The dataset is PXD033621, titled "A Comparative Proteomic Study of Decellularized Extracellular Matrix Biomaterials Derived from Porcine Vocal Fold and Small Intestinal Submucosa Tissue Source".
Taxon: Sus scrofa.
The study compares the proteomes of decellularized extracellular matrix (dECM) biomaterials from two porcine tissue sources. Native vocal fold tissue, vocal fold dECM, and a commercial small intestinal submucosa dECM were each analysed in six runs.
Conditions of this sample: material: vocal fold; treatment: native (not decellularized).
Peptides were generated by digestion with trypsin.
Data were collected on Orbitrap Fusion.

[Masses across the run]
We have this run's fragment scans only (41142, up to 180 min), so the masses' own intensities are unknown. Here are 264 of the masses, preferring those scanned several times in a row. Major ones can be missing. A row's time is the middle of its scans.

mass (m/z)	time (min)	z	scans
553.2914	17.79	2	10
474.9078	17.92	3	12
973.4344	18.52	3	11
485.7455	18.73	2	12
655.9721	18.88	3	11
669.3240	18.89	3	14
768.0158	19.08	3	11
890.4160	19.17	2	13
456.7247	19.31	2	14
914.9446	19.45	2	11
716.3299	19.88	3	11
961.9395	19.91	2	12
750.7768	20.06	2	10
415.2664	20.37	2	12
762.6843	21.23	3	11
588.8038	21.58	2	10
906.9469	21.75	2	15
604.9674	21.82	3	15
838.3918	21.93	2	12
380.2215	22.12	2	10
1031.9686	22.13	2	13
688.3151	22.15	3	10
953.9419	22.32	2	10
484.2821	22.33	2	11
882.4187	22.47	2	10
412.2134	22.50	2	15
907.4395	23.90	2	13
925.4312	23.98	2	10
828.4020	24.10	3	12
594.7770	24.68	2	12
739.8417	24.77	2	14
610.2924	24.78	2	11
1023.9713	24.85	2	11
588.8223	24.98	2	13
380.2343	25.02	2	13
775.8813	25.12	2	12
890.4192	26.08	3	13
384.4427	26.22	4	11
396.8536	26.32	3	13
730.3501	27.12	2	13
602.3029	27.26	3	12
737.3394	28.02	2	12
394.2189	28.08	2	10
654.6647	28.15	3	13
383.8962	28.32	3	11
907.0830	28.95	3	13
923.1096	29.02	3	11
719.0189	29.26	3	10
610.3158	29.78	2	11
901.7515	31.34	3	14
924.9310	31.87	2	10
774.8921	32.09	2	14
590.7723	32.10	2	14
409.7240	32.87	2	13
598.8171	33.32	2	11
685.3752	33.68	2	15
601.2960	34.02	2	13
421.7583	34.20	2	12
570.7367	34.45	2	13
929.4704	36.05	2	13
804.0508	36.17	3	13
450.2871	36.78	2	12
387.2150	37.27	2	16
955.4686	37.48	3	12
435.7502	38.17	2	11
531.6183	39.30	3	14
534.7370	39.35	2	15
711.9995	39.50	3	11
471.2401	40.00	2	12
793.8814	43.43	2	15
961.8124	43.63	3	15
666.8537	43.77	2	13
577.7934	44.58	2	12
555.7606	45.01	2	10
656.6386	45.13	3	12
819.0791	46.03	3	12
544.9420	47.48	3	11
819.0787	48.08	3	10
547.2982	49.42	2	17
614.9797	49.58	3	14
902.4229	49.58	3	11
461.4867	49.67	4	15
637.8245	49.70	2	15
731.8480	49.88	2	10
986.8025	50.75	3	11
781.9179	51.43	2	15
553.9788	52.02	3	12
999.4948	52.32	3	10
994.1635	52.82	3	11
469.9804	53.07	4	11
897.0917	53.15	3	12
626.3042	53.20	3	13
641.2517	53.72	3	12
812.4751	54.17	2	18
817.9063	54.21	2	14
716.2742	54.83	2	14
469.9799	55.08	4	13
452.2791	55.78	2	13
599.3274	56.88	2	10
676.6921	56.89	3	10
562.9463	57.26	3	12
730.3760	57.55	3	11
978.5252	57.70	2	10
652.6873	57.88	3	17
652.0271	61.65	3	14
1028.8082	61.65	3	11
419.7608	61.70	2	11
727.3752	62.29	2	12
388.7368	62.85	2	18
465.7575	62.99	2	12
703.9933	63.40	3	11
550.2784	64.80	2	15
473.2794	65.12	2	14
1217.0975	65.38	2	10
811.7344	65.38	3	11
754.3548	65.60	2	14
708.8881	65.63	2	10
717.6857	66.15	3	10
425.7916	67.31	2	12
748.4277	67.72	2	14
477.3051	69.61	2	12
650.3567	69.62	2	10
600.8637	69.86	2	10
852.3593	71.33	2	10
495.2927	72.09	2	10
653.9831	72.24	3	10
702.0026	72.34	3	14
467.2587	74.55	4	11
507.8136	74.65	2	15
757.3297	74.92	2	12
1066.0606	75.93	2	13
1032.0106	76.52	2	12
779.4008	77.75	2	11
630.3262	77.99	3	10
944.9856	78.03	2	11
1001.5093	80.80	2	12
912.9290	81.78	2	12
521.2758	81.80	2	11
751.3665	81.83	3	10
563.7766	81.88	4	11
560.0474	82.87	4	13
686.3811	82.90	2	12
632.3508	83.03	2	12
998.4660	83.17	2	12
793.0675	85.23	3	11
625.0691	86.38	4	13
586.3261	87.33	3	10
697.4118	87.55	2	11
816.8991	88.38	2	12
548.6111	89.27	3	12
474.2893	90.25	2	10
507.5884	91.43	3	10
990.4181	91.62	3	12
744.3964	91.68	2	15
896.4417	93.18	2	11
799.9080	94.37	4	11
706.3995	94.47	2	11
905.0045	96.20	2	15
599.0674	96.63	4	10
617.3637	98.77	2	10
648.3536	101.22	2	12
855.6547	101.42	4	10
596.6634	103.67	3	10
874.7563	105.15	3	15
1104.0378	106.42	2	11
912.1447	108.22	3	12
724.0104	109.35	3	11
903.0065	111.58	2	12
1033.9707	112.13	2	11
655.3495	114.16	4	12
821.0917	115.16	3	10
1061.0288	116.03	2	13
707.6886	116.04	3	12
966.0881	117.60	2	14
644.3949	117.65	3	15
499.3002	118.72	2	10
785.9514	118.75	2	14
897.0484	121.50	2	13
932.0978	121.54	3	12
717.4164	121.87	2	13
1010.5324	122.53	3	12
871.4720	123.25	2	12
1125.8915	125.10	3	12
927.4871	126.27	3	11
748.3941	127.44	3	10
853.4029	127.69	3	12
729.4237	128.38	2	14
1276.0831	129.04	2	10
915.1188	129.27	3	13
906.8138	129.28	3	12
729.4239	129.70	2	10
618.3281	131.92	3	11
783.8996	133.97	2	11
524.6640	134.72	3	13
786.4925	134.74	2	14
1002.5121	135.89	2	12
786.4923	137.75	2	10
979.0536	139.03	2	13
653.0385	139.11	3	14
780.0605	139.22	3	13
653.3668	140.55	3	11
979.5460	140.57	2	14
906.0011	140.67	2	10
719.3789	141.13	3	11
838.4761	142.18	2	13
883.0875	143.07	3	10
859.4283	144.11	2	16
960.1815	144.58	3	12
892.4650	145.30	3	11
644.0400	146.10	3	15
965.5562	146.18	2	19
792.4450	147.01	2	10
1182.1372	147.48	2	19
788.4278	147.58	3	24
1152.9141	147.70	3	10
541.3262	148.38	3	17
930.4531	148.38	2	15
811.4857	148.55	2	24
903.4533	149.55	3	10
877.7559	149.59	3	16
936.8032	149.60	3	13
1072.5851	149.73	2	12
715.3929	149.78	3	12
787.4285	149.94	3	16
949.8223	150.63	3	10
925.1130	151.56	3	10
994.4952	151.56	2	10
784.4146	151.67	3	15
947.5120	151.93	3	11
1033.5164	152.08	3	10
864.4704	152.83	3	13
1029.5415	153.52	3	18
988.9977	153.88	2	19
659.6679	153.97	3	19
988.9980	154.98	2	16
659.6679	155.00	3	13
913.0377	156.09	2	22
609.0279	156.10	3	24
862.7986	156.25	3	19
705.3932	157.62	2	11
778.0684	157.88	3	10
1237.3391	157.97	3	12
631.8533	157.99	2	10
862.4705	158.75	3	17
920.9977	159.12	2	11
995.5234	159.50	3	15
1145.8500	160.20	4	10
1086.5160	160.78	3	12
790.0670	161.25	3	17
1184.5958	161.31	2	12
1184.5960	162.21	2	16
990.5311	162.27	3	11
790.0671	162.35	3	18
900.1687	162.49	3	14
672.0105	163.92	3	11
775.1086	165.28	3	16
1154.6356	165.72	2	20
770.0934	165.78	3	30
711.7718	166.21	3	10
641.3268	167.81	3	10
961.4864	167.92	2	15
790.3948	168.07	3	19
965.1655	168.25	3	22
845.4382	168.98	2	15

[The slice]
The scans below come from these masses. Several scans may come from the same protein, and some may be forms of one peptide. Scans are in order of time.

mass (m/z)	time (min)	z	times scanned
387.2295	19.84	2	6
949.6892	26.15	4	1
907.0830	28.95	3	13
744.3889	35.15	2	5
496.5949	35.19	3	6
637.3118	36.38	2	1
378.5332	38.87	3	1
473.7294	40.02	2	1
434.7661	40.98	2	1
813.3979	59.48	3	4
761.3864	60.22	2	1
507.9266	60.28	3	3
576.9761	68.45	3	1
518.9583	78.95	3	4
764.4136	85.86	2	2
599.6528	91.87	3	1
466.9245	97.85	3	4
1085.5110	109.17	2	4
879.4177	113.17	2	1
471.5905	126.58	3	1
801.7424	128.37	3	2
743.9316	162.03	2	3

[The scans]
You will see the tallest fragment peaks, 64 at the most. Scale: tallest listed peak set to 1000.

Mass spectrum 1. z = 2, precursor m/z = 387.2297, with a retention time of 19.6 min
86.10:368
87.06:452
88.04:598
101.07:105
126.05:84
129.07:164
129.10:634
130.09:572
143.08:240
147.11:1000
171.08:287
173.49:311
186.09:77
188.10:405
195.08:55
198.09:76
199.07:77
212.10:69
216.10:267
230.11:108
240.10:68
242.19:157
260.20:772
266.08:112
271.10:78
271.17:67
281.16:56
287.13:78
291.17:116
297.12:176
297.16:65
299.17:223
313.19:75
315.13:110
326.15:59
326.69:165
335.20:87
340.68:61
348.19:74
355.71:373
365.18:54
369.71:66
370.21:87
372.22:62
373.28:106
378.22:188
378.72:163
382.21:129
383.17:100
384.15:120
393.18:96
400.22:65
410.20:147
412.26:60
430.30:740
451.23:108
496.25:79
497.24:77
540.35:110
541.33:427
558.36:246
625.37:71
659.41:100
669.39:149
Putative peptide: NTQGILK [almost certain, 99%]
Source protein: Myosin-1 (MYH1, Q9TV61) (or a close relative)
Interpreted peaks: 147.11 = y1 | 260.20 = y2 | 373.28 = y3 | 430.30 = y4 | 558.36 = y5 | 659.41 = y6 | 216.10 = b2 | 129.10 = y1-H2O | 130.09 = y1-NH3 | 242.19 = y2-H2O | 541.33 = y5-NH3 | 271.17 = y5-NH3^2+ | 198.09 = b2-H2O | 199.07 = b2-NH3 | 326.15 = b3-H2O | 383.17 = b4-H2O | 384.15 = b4-NH3 | 496.25 = b5-H2O | 497.24 = b5-NH3 | 87.06 = a1 | 188.10 = a2 | 378.22 = p-H2O^2+ | 378.72 = p-NH3^2+ | 186.09 = int QG | 212.10 = int TQ-H2O | 230.11 = int TQ | 287.13 = int TQG | 299.17 = int QGI | 400.22 = int TQGI | 412.26 = int QGIL | 86.10 = imm(L/I) | 101.07 = imm(Q)

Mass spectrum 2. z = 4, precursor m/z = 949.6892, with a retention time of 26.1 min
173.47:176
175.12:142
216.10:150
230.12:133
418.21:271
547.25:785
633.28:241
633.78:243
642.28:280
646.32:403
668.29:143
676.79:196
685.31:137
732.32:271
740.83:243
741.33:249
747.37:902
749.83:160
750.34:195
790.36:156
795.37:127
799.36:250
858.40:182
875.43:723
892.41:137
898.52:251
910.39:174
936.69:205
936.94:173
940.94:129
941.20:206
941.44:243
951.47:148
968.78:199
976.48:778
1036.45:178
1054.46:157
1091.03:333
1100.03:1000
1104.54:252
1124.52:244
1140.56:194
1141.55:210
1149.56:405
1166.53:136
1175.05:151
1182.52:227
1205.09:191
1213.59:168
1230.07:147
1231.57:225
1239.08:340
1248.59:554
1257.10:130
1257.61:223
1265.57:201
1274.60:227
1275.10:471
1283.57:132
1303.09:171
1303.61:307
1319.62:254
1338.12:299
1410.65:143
Putative peptide: ETEIHGQDGSQTSQVGTGGHIQTQAGSQTQTVEQDR [almost certain, 99%]
Source protein: Cornulin (CRNN, A0A4X1W1D5)
Interpreted peaks: 175.12 = y1 | 418.21 = y3 | 547.25 = y4 | 646.32 = y5 | 747.37 = y6 | 875.43 = y7 | 976.48 = y8 | 1104.54 = y9 | 1248.59 = y11 | 1319.62 = y12 | 1100.03 = y21^2+ | 1149.56 = y22^2+ | 1213.59 = y23^2+ | 1257.10 = y24^2+ | 795.37 = b7 | 910.39 = b8 | 1054.46 = b10 | 1182.52 = b11 | 1283.57 = b12 | 642.28 = b12^2+ | 749.83 = b14^2+ | 799.36 = b15^2+ | 1124.52 = b22^2+ | 1175.05 = b23^2+ | 1239.08 = b24^2+ | 1274.60 = b25^2+ | 1303.09 = b26^2+ | 1410.65 = b28^2+ | 858.40 = y7-NH3 | 1231.57 = y11-NH3 | 1091.03 = y21-H2O^2+ | 1140.56 = y22-H2O^2+ | 1205.09 = y23-NH3^2+ | 1036.45 = b10-H2O | 633.28 = b12-H2O^2+ | 676.79 = b13-H2O^2+ | 740.83 = b14-H2O^2+ | 790.36 = b15-H2O^2+ | 1166.53 = b23-NH3^2+ | 1230.07 = b24-H2O^2+ | 1338.12 = b27-NH3^2+ | 216.10 = int SQ | 230.12 = int QT | 633.78 = b12-H2O^2+ 13C | 741.33 = b14-H2O^2+ 13C | 750.34 = b14^2+ 13C | 1257.61 = y24^2+ 13C | 1275.10 = b25^2+ 13C | 1303.61 = b26^2+ 13C

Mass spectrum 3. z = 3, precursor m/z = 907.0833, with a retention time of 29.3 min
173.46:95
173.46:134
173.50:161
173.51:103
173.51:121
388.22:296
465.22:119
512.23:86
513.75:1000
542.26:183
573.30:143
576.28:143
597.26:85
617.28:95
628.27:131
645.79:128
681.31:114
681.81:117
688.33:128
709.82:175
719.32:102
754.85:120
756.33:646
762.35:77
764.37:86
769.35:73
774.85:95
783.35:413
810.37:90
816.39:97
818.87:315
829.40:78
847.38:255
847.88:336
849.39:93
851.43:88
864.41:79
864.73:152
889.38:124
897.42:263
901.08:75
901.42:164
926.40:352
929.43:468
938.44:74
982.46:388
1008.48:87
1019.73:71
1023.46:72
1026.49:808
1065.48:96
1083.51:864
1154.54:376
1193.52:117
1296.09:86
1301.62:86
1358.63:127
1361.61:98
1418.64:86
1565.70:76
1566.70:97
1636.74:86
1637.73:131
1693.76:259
Putative peptide: unknown

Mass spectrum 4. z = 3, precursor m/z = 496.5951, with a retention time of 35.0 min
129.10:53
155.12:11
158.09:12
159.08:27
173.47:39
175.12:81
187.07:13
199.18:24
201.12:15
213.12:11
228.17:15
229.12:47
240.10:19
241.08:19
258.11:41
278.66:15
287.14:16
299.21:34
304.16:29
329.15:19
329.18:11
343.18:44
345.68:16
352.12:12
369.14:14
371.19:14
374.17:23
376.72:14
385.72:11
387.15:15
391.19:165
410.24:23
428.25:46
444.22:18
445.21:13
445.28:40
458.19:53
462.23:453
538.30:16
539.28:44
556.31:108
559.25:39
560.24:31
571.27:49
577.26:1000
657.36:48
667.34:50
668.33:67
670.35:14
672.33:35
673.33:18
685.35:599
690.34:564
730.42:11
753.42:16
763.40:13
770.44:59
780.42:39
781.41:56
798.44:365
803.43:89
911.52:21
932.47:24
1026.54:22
Putative peptide: KVAEQELLDASER [almost certain, 99%]
Source protein: Myosin-1 (MYH1, Q9TV61) (or a close relative)
Interpreted peaks: 175.12 = y1 | 304.16 = y2 | 391.19 = y3 | 462.23 = y4 | 577.26 = y5 | 690.34 = y6 | 345.68 = y6^2+ | 803.43 = y7 | 932.47 = y8 | 228.17 = b2 | 299.21 = b3 | 428.25 = b4 | 556.31 = b5 | 278.66 = b5^2+ | 685.35 = b6 | 343.18 = b6^2+ | 798.44 = b7 | 911.52 = b8 | 1026.54 = b9 | 158.09 = y1-NH3 | 287.14 = y2-NH3 | 374.17 = y3-NH3 | 444.22 = y4-H2O | 445.21 = y4-NH3 | 559.25 = y5-H2O | 560.24 = y5-NH3 | 672.33 = y6-H2O | 410.24 = b4-H2O | 538.30 = b5-H2O | 539.28 = b5-NH3 | 667.34 = b6-H2O | 668.33 = b6-NH3 | 780.42 = b7-H2O | 781.41 = b7-NH3 | 657.36 = a6 | 770.44 = a7 | 159.08 = int AS | 187.07 = int DA | 201.12 = int LD-CO | 229.12 = int LD | 240.10 = int EQ-H2O | 258.11 = int EQ | 329.15 = int AEQ | 369.14 = int EQE-H2O | 371.19 = int QEL | 387.15 = int EQE | 458.19 = int AEQE

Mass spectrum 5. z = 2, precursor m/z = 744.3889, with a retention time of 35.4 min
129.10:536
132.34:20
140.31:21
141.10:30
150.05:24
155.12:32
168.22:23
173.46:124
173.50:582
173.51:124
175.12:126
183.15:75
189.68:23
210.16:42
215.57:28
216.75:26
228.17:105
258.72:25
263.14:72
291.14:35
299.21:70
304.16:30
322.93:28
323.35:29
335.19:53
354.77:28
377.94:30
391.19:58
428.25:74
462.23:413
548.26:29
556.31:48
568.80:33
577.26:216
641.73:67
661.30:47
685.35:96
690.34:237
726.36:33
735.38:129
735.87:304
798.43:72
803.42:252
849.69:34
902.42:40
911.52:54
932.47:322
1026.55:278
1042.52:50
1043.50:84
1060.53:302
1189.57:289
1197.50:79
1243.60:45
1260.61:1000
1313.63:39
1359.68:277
Same neutral mass as scan 4, at another charge and at about the same time. Recurring here: scan 4's y1, y2, y3, y4, y5, y6, y7 and y8.
Putative peptide: KVAEQELLDASER [almost certain, 99%]
Source protein: Myosin-1 (MYH1, Q9TV61) (or a close relative)
Interpreted peaks: 175.12 = y1 | 304.16 = y2 | 391.19 = y3 | 462.23 = y4 | 577.26 = y5 | 690.34 = y6 | 803.42 = y7 | 932.47 = y8 | 1060.53 = y9 | 1189.57 = y10 | 1260.61 = y11 | 1359.68 = y12 | 228.17 = b2 | 299.21 = b3 | 428.25 = b4 | 556.31 = b5 | 685.35 = b6 | 798.43 = b7 | 911.52 = b8 | 1026.55 = b9 | 1042.52 = y9-H2O | 1043.50 = y9-NH3 | 210.16 = b2-H2O | 735.38 = p-H2O^2+ | 735.87 = p-NH3^2+

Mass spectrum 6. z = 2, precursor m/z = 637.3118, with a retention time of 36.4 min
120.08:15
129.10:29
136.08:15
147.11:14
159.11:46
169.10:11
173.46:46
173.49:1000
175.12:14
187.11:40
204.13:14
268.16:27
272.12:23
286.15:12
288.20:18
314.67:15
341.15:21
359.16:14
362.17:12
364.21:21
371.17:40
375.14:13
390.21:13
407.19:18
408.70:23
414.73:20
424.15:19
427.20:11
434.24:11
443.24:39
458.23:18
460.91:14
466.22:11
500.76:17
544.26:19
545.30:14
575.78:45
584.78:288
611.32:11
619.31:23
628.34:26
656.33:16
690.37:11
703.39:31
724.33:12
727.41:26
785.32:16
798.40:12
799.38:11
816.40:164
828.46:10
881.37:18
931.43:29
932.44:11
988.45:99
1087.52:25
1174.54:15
Putative peptide: VSVGDPNSQWGK [almost certain, 99%]
Source protein: Complement C2 (A0A8D1LBH8)
Interpreted peaks: 147.11 = y1 | 204.13 = y2 | 390.21 = y3 | 816.40 = y7 | 408.70 = y7^2+ | 931.43 = y8 | 466.22 = y8^2+ | 988.45 = y9 | 1087.52 = y10 | 544.26 = y10^2+ | 1174.54 = y11 | 187.11 = b2 | 458.23 = b5 | 129.10 = y1-H2O | 799.38 = y7-NH3 | 169.10 = b2-H2O | 268.16 = b3-H2O | 159.11 = a2 | 272.12 = int VGD | 359.16 = int SVGD

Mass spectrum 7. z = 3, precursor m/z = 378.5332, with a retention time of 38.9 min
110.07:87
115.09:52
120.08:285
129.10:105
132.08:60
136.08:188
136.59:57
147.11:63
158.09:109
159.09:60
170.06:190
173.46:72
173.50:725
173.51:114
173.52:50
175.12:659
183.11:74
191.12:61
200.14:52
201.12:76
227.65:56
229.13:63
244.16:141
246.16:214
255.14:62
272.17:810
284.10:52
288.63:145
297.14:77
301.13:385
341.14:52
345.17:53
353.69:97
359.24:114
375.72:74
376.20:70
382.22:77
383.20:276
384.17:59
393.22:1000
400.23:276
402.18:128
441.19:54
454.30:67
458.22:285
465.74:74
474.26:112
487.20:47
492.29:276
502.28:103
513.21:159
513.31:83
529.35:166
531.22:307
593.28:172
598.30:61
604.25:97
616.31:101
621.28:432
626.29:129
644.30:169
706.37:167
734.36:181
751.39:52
Putative peptide: WRDYLQPR [almost certain, 99%]
Source protein: Serpin domain-containing protein (LOC396684, F1SCC7)
Interpreted peaks: 175.12 = y1 | 272.17 = y2 | 136.59 = y2^2+ | 400.23 = y3 | 513.31 = y4 | 474.26 = y7^2+ | 458.22 = b3 | 621.28 = b4 | 734.36 = b5 | 158.09 = y1-NH3 | 255.14 = y2-NH3 | 382.22 = y3-H2O | 383.20 = y3-NH3 | 465.74 = y7-NH3^2+ | 441.19 = b3-NH3 | 604.25 = b4-NH3 | 593.28 = a4 | 706.37 = a5 | 136.08 = imm(Y) | 159.09 = imm(W)

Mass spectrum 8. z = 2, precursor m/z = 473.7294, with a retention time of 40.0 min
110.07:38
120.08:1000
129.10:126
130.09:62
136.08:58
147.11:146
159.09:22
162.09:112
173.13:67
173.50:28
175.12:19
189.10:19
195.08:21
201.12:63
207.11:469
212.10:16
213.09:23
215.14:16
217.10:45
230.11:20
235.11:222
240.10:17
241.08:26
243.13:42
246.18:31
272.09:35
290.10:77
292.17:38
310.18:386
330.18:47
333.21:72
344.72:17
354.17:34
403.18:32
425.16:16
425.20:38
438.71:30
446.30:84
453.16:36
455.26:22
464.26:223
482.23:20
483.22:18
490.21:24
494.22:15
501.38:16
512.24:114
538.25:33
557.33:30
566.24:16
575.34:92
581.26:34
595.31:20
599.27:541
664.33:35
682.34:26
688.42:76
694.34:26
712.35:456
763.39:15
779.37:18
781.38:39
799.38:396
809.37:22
Putative peptide: FSISSDYK [almost certain, 99%]
Source protein: Serpin domain-containing protein (LOC396684, F1SCC7)
Interpreted peaks: 147.11 = y1 | 310.18 = y2 | 425.20 = y3 | 512.24 = y4 | 599.27 = y5 | 712.35 = y6 | 799.38 = y7 | 235.11 = b2 | 129.10 = y1-H2O | 130.09 = y1-NH3 | 292.17 = y2-H2O | 494.22 = y4-H2O | 581.26 = y5-H2O | 694.34 = y6-H2O | 781.38 = y7-H2O | 217.10 = b2-H2O | 330.18 = b3-H2O | 207.11 = a2 | 173.13 = int SI-CO | 201.12 = int SI | 272.09 = int SSD-H2O | 290.10 = int SSD | 403.18 = int ISSD | 453.16 = int SSDY | 120.08 = imm(F) | 136.08 = imm(Y)

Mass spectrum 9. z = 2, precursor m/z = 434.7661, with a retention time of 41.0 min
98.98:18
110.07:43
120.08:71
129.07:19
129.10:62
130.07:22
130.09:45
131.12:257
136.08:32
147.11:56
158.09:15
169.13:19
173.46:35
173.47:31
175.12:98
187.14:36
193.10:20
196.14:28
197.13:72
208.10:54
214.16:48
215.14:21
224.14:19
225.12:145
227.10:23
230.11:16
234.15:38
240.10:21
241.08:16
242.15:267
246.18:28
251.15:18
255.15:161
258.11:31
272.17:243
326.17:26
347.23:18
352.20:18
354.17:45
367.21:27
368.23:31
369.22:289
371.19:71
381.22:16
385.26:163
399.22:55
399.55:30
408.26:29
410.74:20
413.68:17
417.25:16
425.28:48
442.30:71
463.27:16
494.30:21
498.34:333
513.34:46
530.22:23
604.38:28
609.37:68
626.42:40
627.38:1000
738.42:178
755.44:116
Putative peptide: LQEILPR [almost certain, 98%]
Source protein: a variant or close relative of Serpin domain-containing protein (LOC396684, F1SCC7)
Interpreted peaks: 175.12 = y1 | 272.17 = y2 | 385.26 = y3 | 498.34 = y4 | 627.38 = y5 | 755.44 = y6 | 242.15 = b2 | 371.19 = b3 | 158.09 = y1-NH3 | 255.15 = y2-NH3 | 368.23 = y3-NH3 | 609.37 = y5-H2O | 738.42 = y6-NH3 | 369.22 = y6-H2O^2+ | 224.14 = b2-H2O | 225.12 = b2-NH3 | 354.17 = b3-NH3 | 214.16 = a2 | 230.11 = int QE-CO | 240.10 = int QE-H2O | 258.11 = int QE

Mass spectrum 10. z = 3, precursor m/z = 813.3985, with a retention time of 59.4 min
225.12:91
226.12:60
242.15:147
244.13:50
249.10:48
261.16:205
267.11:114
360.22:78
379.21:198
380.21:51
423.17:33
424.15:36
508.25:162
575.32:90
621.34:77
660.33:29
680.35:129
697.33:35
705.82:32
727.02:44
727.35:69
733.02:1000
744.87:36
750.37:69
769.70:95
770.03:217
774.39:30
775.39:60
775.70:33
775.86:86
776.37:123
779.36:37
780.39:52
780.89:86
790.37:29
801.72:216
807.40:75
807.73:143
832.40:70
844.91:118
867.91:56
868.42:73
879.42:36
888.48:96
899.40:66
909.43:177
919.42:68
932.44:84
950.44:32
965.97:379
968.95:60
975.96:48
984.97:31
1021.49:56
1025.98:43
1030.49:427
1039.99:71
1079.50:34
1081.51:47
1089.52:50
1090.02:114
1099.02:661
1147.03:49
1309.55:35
Putative peptide: LQHELEEAEERADIAESQVNK [almost certain, 99%]
Source protein: Myosin-1 (MYH1, Q9TV61) (or a close relative)
Interpreted peaks: 261.16 = y2 | 360.22 = y3 | 575.32 = y5 | 775.39 = y7 | 888.48 = y8 | 680.35 = y12^2+ | 744.87 = y13^2+ | 780.39 = y14^2+ | 844.91 = y15^2+ | 909.43 = y16^2+ | 965.97 = y17^2+ | 1030.49 = y18^2+ | 1099.02 = y19^2+ | 733.02 = y19^3+ | 775.70 = y20^3+ | 242.15 = b2 | 379.21 = b3 | 508.25 = b4 | 621.34 = b5 | 750.37 = b6 | 879.42 = b7 | 1079.50 = b9 | 775.86 = b13^2+ | 832.40 = b14^2+ | 867.91 = b15^2+ | 932.44 = b16^2+ | 975.96 = b17^2+ | 1039.99 = b18^2+ | 1089.52 = b19^2+ | 244.13 = y2-NH3 | 1021.49 = y18-H2O^2+ | 1090.02 = y19-H2O^2+ | 225.12 = b2-NH3 | 807.40 = p-H2O^3+ | 807.73 = p-NH3^3+ | 249.10 = int HE-H2O | 267.11 = int HE | 780.89 = y14^2+ 13C | 868.42 = b15^2+ 13C

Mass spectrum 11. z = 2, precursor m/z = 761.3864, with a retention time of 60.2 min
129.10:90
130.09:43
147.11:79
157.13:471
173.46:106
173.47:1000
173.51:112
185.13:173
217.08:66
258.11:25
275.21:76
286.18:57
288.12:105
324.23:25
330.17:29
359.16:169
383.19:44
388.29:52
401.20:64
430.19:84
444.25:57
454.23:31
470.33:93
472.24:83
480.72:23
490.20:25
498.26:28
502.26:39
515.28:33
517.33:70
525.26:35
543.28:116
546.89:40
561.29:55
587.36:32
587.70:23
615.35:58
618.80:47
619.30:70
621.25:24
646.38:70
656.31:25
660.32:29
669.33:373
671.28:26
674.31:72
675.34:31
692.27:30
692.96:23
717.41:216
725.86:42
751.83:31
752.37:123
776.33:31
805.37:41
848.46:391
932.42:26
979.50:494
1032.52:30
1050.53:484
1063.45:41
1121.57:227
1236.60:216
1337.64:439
Putative peptide: AITDAAMMAEELKK [almost certain, 99%]
Source protein: Myosin-1 (MYH1, Q9TV61) (or a close relative)
Interpreted peaks: 147.11 = y1 | 275.21 = y2 | 388.29 = y3 | 517.33 = y4 | 646.38 = y5 | 717.41 = y6 | 848.46 = y7 | 979.50 = y8 | 1050.53 = y9 | 1121.57 = y10 | 561.29 = y10^2+ | 1236.60 = y11 | 618.80 = y11^2+ | 1337.64 = y12 | 669.33 = y12^2+ | 725.86 = y13^2+ | 185.13 = b2 | 286.18 = b3 | 401.20 = b4 | 472.24 = b5 | 543.28 = b6 | 129.10 = y1-H2O | 130.09 = y1-NH3 | 1032.52 = y9-H2O | 660.32 = y12-H2O^2+ | 383.19 = b4-H2O | 454.23 = b5-H2O | 525.26 = b6-H2O | 656.31 = b7-H2O | 157.13 = a2 | 444.25 = a5 | 515.28 = a6 | 217.08 = int TD | 258.11 = int DAA | 288.12 = int TDA | 359.16 = int TDAA

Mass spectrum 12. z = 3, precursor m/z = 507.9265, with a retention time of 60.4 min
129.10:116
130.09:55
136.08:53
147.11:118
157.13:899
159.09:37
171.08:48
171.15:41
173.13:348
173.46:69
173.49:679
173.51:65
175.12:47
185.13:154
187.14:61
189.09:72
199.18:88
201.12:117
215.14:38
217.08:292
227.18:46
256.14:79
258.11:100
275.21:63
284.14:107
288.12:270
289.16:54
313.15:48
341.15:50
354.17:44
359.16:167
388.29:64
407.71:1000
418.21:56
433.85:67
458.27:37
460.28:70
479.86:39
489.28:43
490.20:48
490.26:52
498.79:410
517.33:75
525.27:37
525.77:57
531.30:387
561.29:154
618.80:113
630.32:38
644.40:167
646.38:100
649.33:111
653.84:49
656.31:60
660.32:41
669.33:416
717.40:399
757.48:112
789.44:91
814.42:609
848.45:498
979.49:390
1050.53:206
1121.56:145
Same neutral mass as scan 11, at another charge and at about the same time. Recurring here: scan 11's y5, y7, y8, y9, y10, y10^2+, y11^2+ and y12^2+.
Putative peptide: AITDAAMMAEELKK [almost certain, 99%]
Source protein: Myosin-1 (MYH1, Q9TV61) (or a close relative)
Interpreted peaks: 147.11 = y1 | 275.21 = y2 | 388.29 = y3 | 517.33 = y4 | 646.38 = y5 | 848.45 = y7 | 979.49 = y8 | 490.26 = y8^2+ | 1050.53 = y9 | 525.77 = y9^2+ | 1121.56 = y10 | 561.29 = y10^2+ | 618.80 = y11^2+ | 669.33 = y12^2+ | 185.13 = b2 | 129.10 = y1-H2O | 130.09 = y1-NH3 | 660.32 = y12-H2O^2+ | 525.27 = b6-H2O | 656.31 = b7-H2O | 157.13 = a2 | 258.11 = int DAA | 288.12 = int TDA | 359.16 = int TDAA

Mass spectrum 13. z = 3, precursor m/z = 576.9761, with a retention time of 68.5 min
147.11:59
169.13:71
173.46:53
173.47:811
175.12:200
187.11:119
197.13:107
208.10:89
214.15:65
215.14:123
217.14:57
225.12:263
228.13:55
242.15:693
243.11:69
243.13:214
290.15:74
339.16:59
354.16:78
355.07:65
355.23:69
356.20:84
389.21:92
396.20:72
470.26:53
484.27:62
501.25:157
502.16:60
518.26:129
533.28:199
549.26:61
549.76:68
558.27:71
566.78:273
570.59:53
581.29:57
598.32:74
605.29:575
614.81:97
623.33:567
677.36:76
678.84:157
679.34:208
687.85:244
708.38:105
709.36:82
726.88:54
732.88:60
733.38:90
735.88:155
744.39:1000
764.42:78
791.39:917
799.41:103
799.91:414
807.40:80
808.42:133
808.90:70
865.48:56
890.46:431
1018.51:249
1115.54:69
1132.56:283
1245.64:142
Putative peptide: IQLELNQVK[+58.0055]SEVDR [more likely than not, 75%] or something unlisted [less likely, 25%]
Source protein: Myosin-1 (MYH1, Q9TV61) (or a close relative), if the peptide is right
Interpreted peaks: 175.12 = y1 | 290.15 = y2 | 389.21 = y3 | 518.26 = y4 | 605.29 = y5 | 791.39 = y6 | 396.20 = y6^2+ | 890.46 = y7 | 1018.51 = y8 | 1132.56 = y9 | 566.78 = y9^2+ | 1245.64 = y10 | 623.33 = y10^2+ | 687.85 = y11^2+ | 744.39 = y12^2+ | 808.42 = y13^2+ | 242.15 = b2 | 355.23 = b3 | 484.27 = b4 | 501.25 = y8-NH3^2+ | 1115.54 = y9-NH3 | 558.27 = y9-NH3^2+ | 614.81 = y10-NH3^2+ | 678.84 = y11-H2O^2+ | 735.88 = y12-NH3^2+ | 799.41 = y13-H2O^2+ | 799.91 = y13-NH3^2+ | 225.12 = b2-NH3 | 214.15 = a2 | 215.14 = int LE-CO | 228.13 = int LN | 243.11 = int NQ | 243.13 = int LE | 470.26 = int LELN | 679.34 = y11-H2O^2+ 13C

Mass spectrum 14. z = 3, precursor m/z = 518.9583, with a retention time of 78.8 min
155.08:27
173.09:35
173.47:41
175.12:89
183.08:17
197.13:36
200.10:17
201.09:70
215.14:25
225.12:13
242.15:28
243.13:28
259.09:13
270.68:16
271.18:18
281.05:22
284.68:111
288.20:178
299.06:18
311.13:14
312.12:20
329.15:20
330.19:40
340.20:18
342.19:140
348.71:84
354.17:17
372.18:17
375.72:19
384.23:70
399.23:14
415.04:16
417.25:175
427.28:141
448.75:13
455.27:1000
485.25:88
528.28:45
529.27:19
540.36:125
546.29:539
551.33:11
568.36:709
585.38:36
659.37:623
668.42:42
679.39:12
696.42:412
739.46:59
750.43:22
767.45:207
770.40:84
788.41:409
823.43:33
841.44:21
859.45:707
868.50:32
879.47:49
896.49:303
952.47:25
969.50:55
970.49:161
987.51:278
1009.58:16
Putative peptide: RANLLQAEIEELR [almost certain, 99%]
Source protein: Myosin-1 (MYH1, Q9TV61) (or a close relative)
Interpreted peaks: 175.12 = y1 | 288.20 = y2 | 417.25 = y3 | 546.29 = y4 | 659.37 = y5 | 330.19 = y5^2+ | 788.41 = y6 | 859.45 = y7 | 987.51 = y8 | 342.19 = b3 | 455.27 = b4 | 568.36 = b5 | 284.68 = b5^2+ | 696.42 = b6 | 348.71 = b6^2+ | 767.45 = b7 | 384.23 = b7^2+ | 896.49 = b8 | 448.75 = b8^2+ | 1009.58 = b9 | 271.18 = y2-NH3 | 399.23 = y3-H2O | 528.28 = y4-H2O | 770.40 = y6-H2O | 841.44 = y7-H2O | 969.50 = y8-H2O | 970.49 = y8-NH3 | 485.25 = y8-H2O^2+ | 551.33 = b5-NH3 | 679.39 = b6-NH3 | 340.20 = b6-NH3^2+ | 750.43 = b7-NH3 | 375.72 = b7-NH3^2+ | 879.47 = b8-NH3 | 427.28 = a4 | 540.36 = a5 | 668.42 = a6 | 739.46 = a7 | 868.50 = a8 | 173.09 = int AE-CO | 183.08 = int AE-H2O | 200.10 = int QA | 201.09 = int AE | 215.14 = int EI-CO | 225.12 = int EI-H2O | 242.15 = int LQ | 243.13 = int EI | 259.09 = int EE | 311.13 = int QAE-H2O | 329.15 = int QAE | 354.17 = int EIE-H2O | 372.18 = int EIE

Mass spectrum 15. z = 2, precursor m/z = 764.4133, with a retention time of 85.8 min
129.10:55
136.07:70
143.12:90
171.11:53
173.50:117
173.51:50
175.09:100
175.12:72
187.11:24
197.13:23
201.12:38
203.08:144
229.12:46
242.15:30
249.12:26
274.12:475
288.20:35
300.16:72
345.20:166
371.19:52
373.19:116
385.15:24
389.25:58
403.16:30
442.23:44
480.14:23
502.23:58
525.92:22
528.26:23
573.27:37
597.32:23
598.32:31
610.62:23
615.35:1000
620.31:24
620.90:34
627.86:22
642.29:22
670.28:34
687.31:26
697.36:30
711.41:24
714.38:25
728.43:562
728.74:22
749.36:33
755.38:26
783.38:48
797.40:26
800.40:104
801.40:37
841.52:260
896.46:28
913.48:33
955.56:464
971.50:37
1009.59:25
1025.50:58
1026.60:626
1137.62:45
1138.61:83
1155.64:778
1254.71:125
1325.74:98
Putative peptide: MAAVEANLLPETLR [almost certain, 99%]
Source protein: Serpin domain-containing protein (LOC396684, F1SCC7)
Interpreted peaks: 175.12 = y1 | 288.20 = y2 | 389.25 = y3 | 615.35 = y5 | 728.43 = y6 | 841.52 = y7 | 955.56 = y8 | 1026.60 = y9 | 1155.64 = y10 | 1254.71 = y11 | 627.86 = y11^2+ | 1325.74 = y12 | 203.08 = b2 | 274.12 = b3 | 373.19 = b4 | 502.23 = b5 | 573.27 = b6 | 687.31 = b7 | 800.40 = b8 | 913.48 = b9 | 598.32 = y5-NH3 | 711.41 = y6-NH3 | 1137.62 = y10-H2O | 1138.61 = y10-NH3 | 783.38 = b8-NH3 | 896.46 = b9-NH3 | 175.09 = a2 | 345.20 = a4 | 143.12 = int AV-CO | 171.11 = int AV | 201.12 = int VE-CO | 229.12 = int VE | 242.15 = int AAV | 300.16 = int AVE | 371.19 = int AAVE

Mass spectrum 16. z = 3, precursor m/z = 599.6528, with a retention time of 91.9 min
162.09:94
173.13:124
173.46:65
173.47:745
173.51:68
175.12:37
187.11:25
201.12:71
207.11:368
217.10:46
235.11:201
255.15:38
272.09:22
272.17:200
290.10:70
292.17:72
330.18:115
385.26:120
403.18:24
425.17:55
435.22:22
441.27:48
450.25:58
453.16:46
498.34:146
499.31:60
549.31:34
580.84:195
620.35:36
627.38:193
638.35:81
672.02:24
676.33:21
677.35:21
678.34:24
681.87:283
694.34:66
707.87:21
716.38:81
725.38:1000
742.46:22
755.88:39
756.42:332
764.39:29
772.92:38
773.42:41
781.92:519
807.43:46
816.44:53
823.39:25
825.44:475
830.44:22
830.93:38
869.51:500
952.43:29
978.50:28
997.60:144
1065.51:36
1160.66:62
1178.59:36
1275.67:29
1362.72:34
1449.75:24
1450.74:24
Compared with scan 8, the neutral mass is about 850.49 Da heavier. Shared peaks include that scan's b2. Moved by the same mass: scan 8's y1 to 997.60 (y8 here), y2 to 1160.66 (y9 here), y4 to 1362.72 (y11 here), y5 to 1449.75 (y12 here).
Putative peptide: FSISSDYKLEEILPR [almost certain, 99%]
Source protein: Serpin domain-containing protein (LOC396684, F1SCC7)
Interpreted peaks: 175.12 = y1 | 272.17 = y2 | 385.26 = y3 | 498.34 = y4 | 627.38 = y5 | 756.42 = y6 | 869.51 = y7 | 997.60 = y8 | 499.31 = y8^2+ | 1160.66 = y9 | 580.84 = y9^2+ | 638.35 = y10^2+ | 1362.72 = y11 | 681.87 = y11^2+ | 1449.75 = y12 | 725.38 = y12^2+ | 781.92 = y13^2+ | 825.44 = y14^2+ | 235.11 = b2 | 435.22 = b4 | 255.15 = y2-NH3 | 716.38 = y12-H2O^2+ | 772.92 = y13-H2O^2+ | 816.44 = y14-H2O^2+ | 217.10 = b2-H2O | 330.18 = b3-H2O | 207.11 = a2 | 173.13 = int SI-CO | 201.12 = int SI | 272.09 = int SSD-H2O | 290.10 = int SSD | 292.17 = int YK | 403.18 = int ISSD | 453.16 = int SSDY | 773.42 = y13-H2O^2+ 13C | 1450.74 = y12 13C

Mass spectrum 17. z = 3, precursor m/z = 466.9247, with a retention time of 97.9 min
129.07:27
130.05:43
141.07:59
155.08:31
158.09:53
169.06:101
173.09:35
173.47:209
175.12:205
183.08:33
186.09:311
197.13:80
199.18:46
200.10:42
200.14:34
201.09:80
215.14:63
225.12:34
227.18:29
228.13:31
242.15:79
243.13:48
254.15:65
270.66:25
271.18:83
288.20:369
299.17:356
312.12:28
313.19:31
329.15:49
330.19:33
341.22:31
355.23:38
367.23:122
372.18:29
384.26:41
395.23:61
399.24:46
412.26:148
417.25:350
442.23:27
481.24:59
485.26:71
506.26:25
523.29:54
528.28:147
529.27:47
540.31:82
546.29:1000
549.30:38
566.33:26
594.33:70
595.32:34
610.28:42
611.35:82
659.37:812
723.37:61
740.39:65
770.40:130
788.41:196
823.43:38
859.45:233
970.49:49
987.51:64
Against scan 14, this peptide measures about 156.10 Da lighter. The peaks in common include that scan's y2, y3, y4, y5, y5^2+, y6, y7 and y8. Shifted by that mass: scan 14's b3 to 186.09 (b2 here), b4 to 299.17 (b3 here), b5 to 412.26 (b4 here), b6 to 540.31 (b5 here), b7 to 611.35 (b6 here).
Putative peptide: ANLLQAEIEELR [almost certain, 99%]
Source protein: Myosin-1 (MYH1, Q9TV61) (or a close relative)
Interpreted peaks: 175.12 = y1 | 288.20 = y2 | 417.25 = y3 | 546.29 = y4 | 659.37 = y5 | 330.19 = y5^2+ | 788.41 = y6 | 859.45 = y7 | 987.51 = y8 | 186.09 = b2 | 299.17 = b3 | 412.26 = b4 | 540.31 = b5 | 611.35 = b6 | 740.39 = b7 | 399.24 = y3-H2O | 528.28 = y4-H2O | 770.40 = y6-H2O | 970.49 = y8-NH3 | 485.26 = y8-H2O^2+ | 169.06 = b2-NH3 | 395.23 = b4-NH3 | 523.29 = b5-NH3 | 594.33 = b6-NH3 | 723.37 = b7-NH3 | 158.09 = a2 | 271.18 = a3 | 384.26 = a4 | 173.09 = int AE-CO | 183.08 = int AE-H2O | 199.18 = int LL-CO | 200.10 = int QA | 200.14 = int NL-CO | 201.09 = int AE | 215.14 = int EI-CO | 225.12 = int EI-H2O | 227.18 = int LL | 228.13 = int NL | 242.15 = int LQ | 243.13 = int EI | 313.19 = int LQA | 329.15 = int QAE | 341.22 = int NLL | 355.23 = int LLQ | 372.18 = int EIE | 442.23 = int LQAE

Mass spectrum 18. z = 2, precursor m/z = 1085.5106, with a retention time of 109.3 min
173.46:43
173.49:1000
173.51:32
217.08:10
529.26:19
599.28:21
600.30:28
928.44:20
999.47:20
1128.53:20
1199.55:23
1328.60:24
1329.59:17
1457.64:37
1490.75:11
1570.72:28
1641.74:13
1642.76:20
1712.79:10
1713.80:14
Putative peptide: SEIQAALEEAEASLEHEEGK [about even, 50%] or SELQAALEEAEASLEHEEGK [about even, 50%]
Source protein: Myosin-1 (MYH1, Q9TV61) (or a close relative)
Interpreted peaks (top candidate): 599.28 = y5 | 928.44 = y8 | 999.47 = y9 | 1128.53 = y10 | 1199.55 = y11 | 1328.60 = y12 | 1457.64 = y13 | 1570.72 = y14 | 1641.74 = y15 | 1712.79 = y16 | 217.08 = b2 | 529.26 = b5 | 600.30 = b6 | 1642.76 = y15 13C | 1713.80 = y16 13C

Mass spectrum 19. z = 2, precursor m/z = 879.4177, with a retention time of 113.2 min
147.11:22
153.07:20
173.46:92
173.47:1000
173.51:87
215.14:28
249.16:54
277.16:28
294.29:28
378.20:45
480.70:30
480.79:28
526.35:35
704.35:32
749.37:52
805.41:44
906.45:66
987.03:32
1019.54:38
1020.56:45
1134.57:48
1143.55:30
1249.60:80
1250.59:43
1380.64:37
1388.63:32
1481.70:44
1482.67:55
Putative peptide: YLTMDDLTTALEESR [almost certain, 99%]
Source protein: Branched-chain-amino-acid aminotransferase (BCAT1, A0A8D1PFG1)
Interpreted peaks: 704.35 = y6 | 805.41 = y7 | 906.45 = y8 | 1019.54 = y9 | 1134.57 = y10 | 1249.60 = y11 | 1380.64 = y12 | 1481.70 = y13 | 277.16 = b2 | 378.20 = b3 | 249.16 = a2

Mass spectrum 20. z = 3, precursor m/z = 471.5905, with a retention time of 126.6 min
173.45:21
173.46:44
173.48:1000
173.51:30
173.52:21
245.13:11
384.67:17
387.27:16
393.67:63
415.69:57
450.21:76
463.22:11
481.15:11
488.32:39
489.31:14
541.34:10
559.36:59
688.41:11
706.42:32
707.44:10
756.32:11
Putative peptide: FDSPFLFATVLR [highly likely, 90%]
Source protein: Serpin domain-containing protein (LOC396684, F1SCC7)
Interpreted peaks: 387.27 = y3 | 488.32 = y4 | 559.36 = y5 | 706.42 = y6 | 541.34 = y5-H2O | 688.41 = y6-H2O

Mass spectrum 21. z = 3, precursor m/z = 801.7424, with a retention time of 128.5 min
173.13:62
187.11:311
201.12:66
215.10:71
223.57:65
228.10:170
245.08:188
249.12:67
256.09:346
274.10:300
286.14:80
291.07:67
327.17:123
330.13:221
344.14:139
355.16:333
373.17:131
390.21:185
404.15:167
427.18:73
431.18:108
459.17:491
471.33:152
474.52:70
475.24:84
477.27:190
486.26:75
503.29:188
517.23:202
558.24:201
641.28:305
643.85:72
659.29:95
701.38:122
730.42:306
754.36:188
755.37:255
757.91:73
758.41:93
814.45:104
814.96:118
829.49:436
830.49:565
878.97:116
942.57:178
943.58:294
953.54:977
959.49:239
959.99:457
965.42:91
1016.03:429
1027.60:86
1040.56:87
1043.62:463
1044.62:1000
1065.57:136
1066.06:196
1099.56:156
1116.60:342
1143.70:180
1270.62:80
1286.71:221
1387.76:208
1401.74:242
Putative peptide: DGTVLC[+58.0055]ELIN[+0.9840]GLYPEGQAPVKK [almost certain, 99%]
Source protein: Transgelin (TAGLN2, A0A4X1VW58)
Interpreted peaks: 471.33 = y4 | 953.54 = y9 | 477.27 = y9^2+ | 1116.60 = y10 | 1286.71 = y12 | 643.85 = y12^2+ | 1401.74 = y13 | 701.38 = y13^2+ | 757.91 = y14^2+ | 814.45 = y15^2+ | 878.97 = y16^2+ | 959.49 = y17^2+ | 1016.03 = y18^2+ | 1065.57 = y19^2+ | 274.10 = b3 | 373.17 = b4 | 486.26 = b5 | 1099.56 = y10-NH3 | 256.09 = b3-H2O | 355.16 = b4-H2O | 286.14 = int IN[+0.9840]G | 404.15 = int LC[+58.0055]E | 758.41 = y14^2+ 13C | 959.99 = y17^2+ 13C | 1066.06 = y19^2+ 13C

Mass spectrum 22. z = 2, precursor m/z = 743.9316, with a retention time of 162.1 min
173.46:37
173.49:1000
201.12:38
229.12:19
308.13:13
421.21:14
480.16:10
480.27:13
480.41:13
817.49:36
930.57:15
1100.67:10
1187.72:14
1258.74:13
Putative peptide: DIASGLIGLLLIC[+58.0055]K [highly likely, 90%]
Source protein: Coagulation factor V (F5, Q9GLP1)
Interpreted peaks: 308.13 = y2 | 421.21 = y3 | 817.49 = y7 | 930.57 = y8 | 1100.67 = y10 | 1187.72 = y11 | 1258.74 = y12 | 229.12 = b2 | 201.12 = a2

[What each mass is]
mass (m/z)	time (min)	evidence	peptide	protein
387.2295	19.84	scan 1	NTQGILK	MYH1 (or a close relative)
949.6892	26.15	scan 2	ETEIHGQDGSQTSQVGTGGHIQTQAGSQTQTVEQDR	CRNN
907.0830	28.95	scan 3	unlabelled	-
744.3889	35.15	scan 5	KVAEQELLDASER	MYH1 (or a close relative)
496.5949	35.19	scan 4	KVAEQELLDASER	MYH1 (or a close relative)
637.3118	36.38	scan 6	VSVGDPNSQWGK	Complement C2 (A0A8D1LBH8)
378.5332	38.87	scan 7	WRDYLQPR	Serpin domain-containing protein (F1SCC7)
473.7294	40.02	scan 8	FSISSDYK	Serpin domain-containing protein (F1SCC7)
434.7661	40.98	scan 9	LQEILPR	a variant or close relative of Serpin domain-containing protein (F1SCC7)
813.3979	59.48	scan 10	LQHELEEAEERADIAESQVNK	MYH1 (or a close relative)
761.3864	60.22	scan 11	AITDAAMMAEELKK	MYH1 (or a close relative)
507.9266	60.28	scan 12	AITDAAMMAEELKK	MYH1 (or a close relative)
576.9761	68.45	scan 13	IQLELNQVK[+58.0055]SEVDR (uncertain)	MYH1 (or a close relative), if the peptide is right
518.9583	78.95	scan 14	RANLLQAEIEELR	MYH1 (or a close relative)
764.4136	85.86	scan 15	MAAVEANLLPETLR	Serpin domain-containing protein (F1SCC7)
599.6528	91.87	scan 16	FSISSDYKLEEILPR	Serpin domain-containing protein (F1SCC7)
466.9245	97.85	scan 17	ANLLQAEIEELR	MYH1 (or a close relative)
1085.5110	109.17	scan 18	SEIQAALEEAEASLEHEEGK (I or L uncertain)	MYH1 (or a close relative)
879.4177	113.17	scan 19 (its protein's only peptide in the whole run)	YLTMDDLTTALEESR	BCAT1 (rests on one peptide)
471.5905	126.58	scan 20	FDSPFLFATVLR	Serpin domain-containing protein (F1SCC7)
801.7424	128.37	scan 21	DGTVLC[+58.0055]ELIN[+0.9840]GLYPEGQAPVKK	TAGLN2
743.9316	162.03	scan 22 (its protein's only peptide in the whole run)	DIASGLIGLLLIC[+58.0055]K	F5 (rests on one peptide)

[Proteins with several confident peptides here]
- Scans 1, 4, 5, 10, 11, 12, 14, 17 and 18: 7 peptides of Myosin-1 (MYH1, Q9TV61). These scans cover residues 1542-1561, 1649-1655, 1681-1693, 1704-1716, 1762-1775 and 1903-1923 of its 1939 residues. Each could also come from a close relative. Scan 13 may belong here too.
- Scans 7, 8, 9, 15, 16 and 20: 6 peptides of Serpin domain-containing protein (LOC396684, F1SCC7) or of its close relatives.